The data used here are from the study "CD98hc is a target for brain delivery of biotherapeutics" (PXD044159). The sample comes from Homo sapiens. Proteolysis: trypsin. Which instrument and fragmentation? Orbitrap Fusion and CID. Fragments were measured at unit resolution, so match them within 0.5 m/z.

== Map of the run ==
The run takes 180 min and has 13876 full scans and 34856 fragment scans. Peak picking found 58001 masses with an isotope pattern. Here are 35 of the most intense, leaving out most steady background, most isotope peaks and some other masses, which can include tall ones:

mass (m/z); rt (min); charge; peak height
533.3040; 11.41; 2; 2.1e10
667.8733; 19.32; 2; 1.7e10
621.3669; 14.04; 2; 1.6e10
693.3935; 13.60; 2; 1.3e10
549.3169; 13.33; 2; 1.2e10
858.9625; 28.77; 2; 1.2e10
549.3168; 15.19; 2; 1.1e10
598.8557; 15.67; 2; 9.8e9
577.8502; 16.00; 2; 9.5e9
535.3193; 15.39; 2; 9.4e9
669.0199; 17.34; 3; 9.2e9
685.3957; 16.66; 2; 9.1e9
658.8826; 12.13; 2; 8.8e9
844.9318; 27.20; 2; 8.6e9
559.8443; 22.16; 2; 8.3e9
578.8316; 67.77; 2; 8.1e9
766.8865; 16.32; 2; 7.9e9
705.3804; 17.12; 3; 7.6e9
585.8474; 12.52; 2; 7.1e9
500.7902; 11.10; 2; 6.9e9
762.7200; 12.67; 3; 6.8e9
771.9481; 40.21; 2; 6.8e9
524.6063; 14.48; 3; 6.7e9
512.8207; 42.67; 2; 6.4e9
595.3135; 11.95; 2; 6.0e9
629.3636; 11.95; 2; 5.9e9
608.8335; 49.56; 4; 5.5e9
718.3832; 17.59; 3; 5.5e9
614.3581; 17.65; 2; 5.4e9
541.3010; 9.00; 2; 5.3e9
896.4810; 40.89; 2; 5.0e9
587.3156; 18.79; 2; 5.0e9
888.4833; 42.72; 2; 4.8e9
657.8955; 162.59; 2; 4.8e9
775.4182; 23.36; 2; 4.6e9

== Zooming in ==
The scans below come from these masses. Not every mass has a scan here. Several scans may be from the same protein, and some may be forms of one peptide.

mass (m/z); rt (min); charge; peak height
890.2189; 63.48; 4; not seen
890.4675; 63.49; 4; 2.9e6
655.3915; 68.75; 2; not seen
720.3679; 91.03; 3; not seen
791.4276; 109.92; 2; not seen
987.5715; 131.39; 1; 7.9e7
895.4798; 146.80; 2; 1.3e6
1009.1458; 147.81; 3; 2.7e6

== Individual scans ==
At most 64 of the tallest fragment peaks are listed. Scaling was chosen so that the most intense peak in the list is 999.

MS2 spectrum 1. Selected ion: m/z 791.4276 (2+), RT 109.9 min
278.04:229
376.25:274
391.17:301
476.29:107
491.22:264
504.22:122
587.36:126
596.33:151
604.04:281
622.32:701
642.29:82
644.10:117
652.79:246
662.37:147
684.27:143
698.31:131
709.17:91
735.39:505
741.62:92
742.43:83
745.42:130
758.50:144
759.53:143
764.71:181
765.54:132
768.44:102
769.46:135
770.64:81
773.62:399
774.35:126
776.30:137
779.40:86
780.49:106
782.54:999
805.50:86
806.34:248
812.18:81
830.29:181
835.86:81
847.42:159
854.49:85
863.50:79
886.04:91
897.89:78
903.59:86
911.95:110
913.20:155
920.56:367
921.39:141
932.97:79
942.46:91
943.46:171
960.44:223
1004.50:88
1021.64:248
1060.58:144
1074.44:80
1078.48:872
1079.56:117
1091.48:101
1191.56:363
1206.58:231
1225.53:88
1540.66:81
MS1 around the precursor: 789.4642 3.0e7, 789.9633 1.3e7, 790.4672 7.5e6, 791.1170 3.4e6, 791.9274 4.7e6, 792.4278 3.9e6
Ranking: {"YNILGTNAIMDK[TMT6plex]": 0.99}
Source protein: Heterogeneous nuclear ribonucleoprotein U-like protein 1 (HNRNPUL1, Q9BUJ2)
Fragment matches: 376.25 y1+; 491.22 y2+; 622.32 y3+; 735.39 y4+; 806.34 y5+; 920.56 y6+; 1021.64 y7+; 1078.48 y8+; 1191.56 y9+; 596.33 y9++; 652.79 y10++; 278.04 b2+; 391.17 b3+; 504.22 b4+; 662.37 b6+; 776.30 b7+; 847.42 b8+; 960.44 b9+; 1091.48 b10+; 1206.58 b11+; 1004.50 y7-NH3+; 1060.58 y8-H2O+; 830.29 b8-NH3+; 942.46 b9-H2O+; 943.46 b9-NH3+; 1074.44 b10-NH3+; 476.29 a4+; 782.54 precursor-H2O++; 921.39 y6+ M+1; 1079.56 y8+ M+1

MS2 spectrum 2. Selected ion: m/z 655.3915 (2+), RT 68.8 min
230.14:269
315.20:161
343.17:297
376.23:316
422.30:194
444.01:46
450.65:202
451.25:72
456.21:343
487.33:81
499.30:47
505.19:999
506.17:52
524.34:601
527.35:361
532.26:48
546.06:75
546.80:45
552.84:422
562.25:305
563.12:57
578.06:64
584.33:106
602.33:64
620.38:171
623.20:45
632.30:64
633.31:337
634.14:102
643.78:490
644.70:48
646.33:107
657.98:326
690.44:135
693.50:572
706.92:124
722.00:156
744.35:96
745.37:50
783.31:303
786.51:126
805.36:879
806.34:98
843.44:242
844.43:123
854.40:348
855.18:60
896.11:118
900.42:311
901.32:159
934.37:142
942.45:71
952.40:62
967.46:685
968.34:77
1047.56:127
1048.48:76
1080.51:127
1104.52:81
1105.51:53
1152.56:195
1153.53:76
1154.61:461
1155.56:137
Ranking: {"[TMT6plex]-ILAYDEK[TMT6plex]": 0.99}
Source protein: A-type potassium channel modulatory protein DPP6 (DPP6, P42658)
Fragment matches: 376.23 y1+; 505.19 y2+; 620.38 y3+; 783.31 y4+; 854.40 y5+; 967.46 y6+; 343.17 b1+; 456.21 b2+; 527.35 b3+; 690.44 b4+; 805.36 b5+; 934.37 b6+; 487.33 y2-H2O+; 602.33 y3-H2O+; 315.20 a1+; 499.30 a3+; 646.33 precursor-H2O++; 506.17 y2+ M+1; 806.34 b5+ M+1; 968.34 y6+ M+1

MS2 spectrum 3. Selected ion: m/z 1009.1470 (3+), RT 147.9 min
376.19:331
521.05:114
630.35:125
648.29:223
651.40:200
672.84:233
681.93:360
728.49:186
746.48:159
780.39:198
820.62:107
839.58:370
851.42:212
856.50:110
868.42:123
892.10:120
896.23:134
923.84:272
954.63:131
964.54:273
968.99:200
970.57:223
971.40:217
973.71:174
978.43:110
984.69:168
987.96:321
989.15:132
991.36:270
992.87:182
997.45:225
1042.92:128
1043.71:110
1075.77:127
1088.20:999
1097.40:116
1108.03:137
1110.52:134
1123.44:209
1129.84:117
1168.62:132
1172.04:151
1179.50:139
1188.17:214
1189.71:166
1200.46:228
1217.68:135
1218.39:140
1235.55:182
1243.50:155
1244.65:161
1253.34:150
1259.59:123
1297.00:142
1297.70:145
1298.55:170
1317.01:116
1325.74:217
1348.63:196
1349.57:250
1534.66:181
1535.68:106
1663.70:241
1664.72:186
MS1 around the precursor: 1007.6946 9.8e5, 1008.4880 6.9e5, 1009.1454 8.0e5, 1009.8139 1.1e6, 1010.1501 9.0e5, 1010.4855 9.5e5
Ranking: {"IGWSLDSC[Carbamidomethyl]STQLGEEPFSYGYGGTGK[TMT6plex]": 0.85}
Source protein: Heterogeneous nuclear ribonucleoprotein U-like protein 1 (HNRNPUL1, Q9BUJ2)
Fragment matches: 376.19 y1+; 648.29 y5+; 868.42 y7+; 681.93 y11++; 746.48 y12++; 839.58 y14++; 896.23 y15++; 1235.55 b11+; 1348.63 b12+; 1534.66 b14+; 1663.70 b15+; 954.63 b17++; 1108.03 b20++; 1189.71 b21++; 1297.00 b24++; 1325.74 b25++; 630.35 y5-H2O+; 851.42 y7-NH3+; 978.43 a9+; 1218.39 b11-NH3+ or b22++; 1535.68 b14+ M+1; 1664.72 b15+ M+1

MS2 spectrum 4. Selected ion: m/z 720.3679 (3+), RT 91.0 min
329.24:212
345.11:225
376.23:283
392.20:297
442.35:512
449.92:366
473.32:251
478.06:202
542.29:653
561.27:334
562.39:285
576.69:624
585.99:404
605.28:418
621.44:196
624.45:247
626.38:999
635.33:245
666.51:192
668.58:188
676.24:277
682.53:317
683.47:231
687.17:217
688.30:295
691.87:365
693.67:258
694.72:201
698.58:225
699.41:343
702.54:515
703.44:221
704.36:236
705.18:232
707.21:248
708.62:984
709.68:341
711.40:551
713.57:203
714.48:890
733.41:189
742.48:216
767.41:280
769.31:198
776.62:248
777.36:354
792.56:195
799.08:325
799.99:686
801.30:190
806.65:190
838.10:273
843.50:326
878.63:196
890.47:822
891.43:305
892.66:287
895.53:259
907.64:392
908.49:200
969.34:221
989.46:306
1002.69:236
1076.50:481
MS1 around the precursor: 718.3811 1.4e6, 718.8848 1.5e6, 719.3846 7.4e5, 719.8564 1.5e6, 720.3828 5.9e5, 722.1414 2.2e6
Ranking: {"[TMT6plex]-SVEHTDGQSVLTDSLWR": 0.99}
Source protein: Sorting nexin-4 (SNX4, O95219)
Fragment matches: 561.27 y4+; 676.24 y5+; 777.36 y6+; 890.47 y7+; 989.46 y8+; 1076.50 y9+; 392.20 b5++; 449.92 b6++; 542.29 b8++; 585.99 b9++; 635.33 b10++; 691.87 b11++; 742.48 b12++; 799.99 b13++; 843.50 b14++; 733.41 b12-H2O++; 714.48 precursor-H2O+++; 891.43 y7+ M+1

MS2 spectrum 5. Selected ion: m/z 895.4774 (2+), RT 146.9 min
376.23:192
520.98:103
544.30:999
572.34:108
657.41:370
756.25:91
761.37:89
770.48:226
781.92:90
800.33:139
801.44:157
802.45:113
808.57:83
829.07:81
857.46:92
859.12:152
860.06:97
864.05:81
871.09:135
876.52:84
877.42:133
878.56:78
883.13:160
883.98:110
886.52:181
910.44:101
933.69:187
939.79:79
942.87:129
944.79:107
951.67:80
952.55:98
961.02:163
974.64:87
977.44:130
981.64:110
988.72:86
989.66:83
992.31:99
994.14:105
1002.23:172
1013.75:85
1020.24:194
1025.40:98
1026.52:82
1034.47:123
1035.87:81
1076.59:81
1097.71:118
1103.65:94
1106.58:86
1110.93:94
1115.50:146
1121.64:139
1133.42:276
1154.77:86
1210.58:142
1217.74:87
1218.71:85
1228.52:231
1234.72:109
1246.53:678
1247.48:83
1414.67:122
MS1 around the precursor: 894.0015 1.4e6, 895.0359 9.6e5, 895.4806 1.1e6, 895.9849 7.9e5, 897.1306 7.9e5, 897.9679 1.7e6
Ranking: {"DYGGYLSTYILPAK[TMT6plex]": 0.99}
Source protein: A-type potassium channel modulatory protein DPP6 (DPP6, P42658)
Fragment matches: 376.23 y1+; 544.30 y3+; 657.41 y4+; 770.48 y5+; 933.69 y6+; 1034.47 y7+; 1121.64 y8+; 1234.72 y9+; 756.25 b7+; 857.46 b8+; 1020.24 b9+; 1133.42 b10+; 1246.53 b11+; 1414.67 b13+; 1103.65 y8-H2O+; 1115.50 b10-H2O+; 1228.52 b11-H2O+; 886.52 precursor-H2O++; 1247.48 b11+ M+1

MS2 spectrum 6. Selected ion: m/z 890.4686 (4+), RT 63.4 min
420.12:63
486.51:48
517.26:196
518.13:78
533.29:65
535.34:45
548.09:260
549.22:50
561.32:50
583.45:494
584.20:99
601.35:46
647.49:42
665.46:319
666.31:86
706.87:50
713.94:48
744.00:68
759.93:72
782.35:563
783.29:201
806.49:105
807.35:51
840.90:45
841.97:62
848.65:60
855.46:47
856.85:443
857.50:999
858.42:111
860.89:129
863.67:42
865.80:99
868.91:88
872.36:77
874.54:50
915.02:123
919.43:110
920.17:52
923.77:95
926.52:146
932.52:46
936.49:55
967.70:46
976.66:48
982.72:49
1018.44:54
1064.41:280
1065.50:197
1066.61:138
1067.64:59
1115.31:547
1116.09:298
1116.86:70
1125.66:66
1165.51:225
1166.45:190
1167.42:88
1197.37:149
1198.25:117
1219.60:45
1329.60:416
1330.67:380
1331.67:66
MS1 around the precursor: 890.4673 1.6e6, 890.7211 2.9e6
Ranking: {"[TMT6plex]-APQQQPPPQQPPPPQPPPQQPPPPPSYSPAR isolated at M+1": 0.90}
Source protein: Heterogeneous nuclear ribonucleoprotein U-like protein 1 (HNRNPUL1, Q9BUJ2)
Fragment matches: 874.54 y8+; 1165.51 y11+; 583.45 y11++; 647.49 y12++; 759.93 y14++; 856.85 y16++; 1115.31 y21++; 782.35 b5+; 976.66 b7+; 1329.60 b10+; 665.46 b10++; 923.77 b15++; 1197.37 b20++; 783.29 b5+ M+1; 1166.45 y11+ M+1; 1330.67 b10+ M+1

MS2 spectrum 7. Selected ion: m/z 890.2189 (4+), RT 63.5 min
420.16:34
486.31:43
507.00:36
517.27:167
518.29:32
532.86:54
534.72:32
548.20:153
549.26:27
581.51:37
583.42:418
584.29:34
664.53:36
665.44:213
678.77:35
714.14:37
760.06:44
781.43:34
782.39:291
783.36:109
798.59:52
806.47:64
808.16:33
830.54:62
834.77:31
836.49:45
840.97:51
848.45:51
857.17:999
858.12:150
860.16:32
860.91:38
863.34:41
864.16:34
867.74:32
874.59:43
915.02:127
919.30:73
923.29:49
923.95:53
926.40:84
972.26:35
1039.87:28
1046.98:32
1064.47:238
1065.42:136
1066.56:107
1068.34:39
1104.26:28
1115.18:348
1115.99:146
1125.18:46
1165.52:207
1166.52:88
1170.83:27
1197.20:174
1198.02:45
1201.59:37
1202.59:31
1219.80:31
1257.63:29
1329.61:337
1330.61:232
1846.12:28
Ranking: {"[TMT6plex]-APQQQPPPQQPPPPQPPPQQPPPPPSYSPAR": 0.90}
Source protein: Heterogeneous nuclear ribonucleoprotein U-like protein 1 (HNRNPUL1, Q9BUJ2)
Fragment matches: 486.31 y9++; 1068.34 y10+; 534.72 y10++; 1165.52 y11+; 583.42 y11++; 857.17 y16++; 1115.18 y21++; 782.39 b5+; 1201.59 b9+; 1329.61 b10+; 665.44 b10++; 1846.12 b15+; 972.26 b16++; 1197.20 b20++; 783.36 b5+ M+1; 1166.52 y11+ M+1; 1202.59 b9+ M+1; 1330.61 b10+ M+1

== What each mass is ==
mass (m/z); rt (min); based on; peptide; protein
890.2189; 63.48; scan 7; [TMT6plex]-APQQQPPPQQPPPPQPPPQQPPPPPSYSPAR; HNRNPUL1
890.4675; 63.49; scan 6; [TMT6plex]-APQQQPPPQQPPPPQPPPQQPPPPPSYSPAR isolated at M+1; HNRNPUL1
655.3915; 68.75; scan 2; [TMT6plex]-ILAYDEK[TMT6plex]; DPP6
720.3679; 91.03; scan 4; [TMT6plex]-SVEHTDGQSVLTDSLWR; SNX4
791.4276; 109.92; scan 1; YNILGTNAIMDK[TMT6plex]; HNRNPUL1
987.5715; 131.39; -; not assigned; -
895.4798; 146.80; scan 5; DYGGYLSTYILPAK[TMT6plex]; DPP6
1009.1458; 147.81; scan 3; IGWSLDSC[Carbamidomethyl]STQLGEEPFSYGYGGTGK[TMT6plex]; HNRNPUL1

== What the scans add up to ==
- Scans 1, 3, 6 and 7: 3 peptides of Heterogeneous nuclear ribonucleoprotein U-like protein 1 (HNRNPUL1, Q9BUJ2). These scans cover residues 284-309, 450-461 and 691-721 of its 856 residues.
- Scans 2 and 5: 2 peptides of A-type potassium channel modulatory protein DPP6 (DPP6, P42658). These scans cover residues 490-496 and 712-725 of its 865 residues.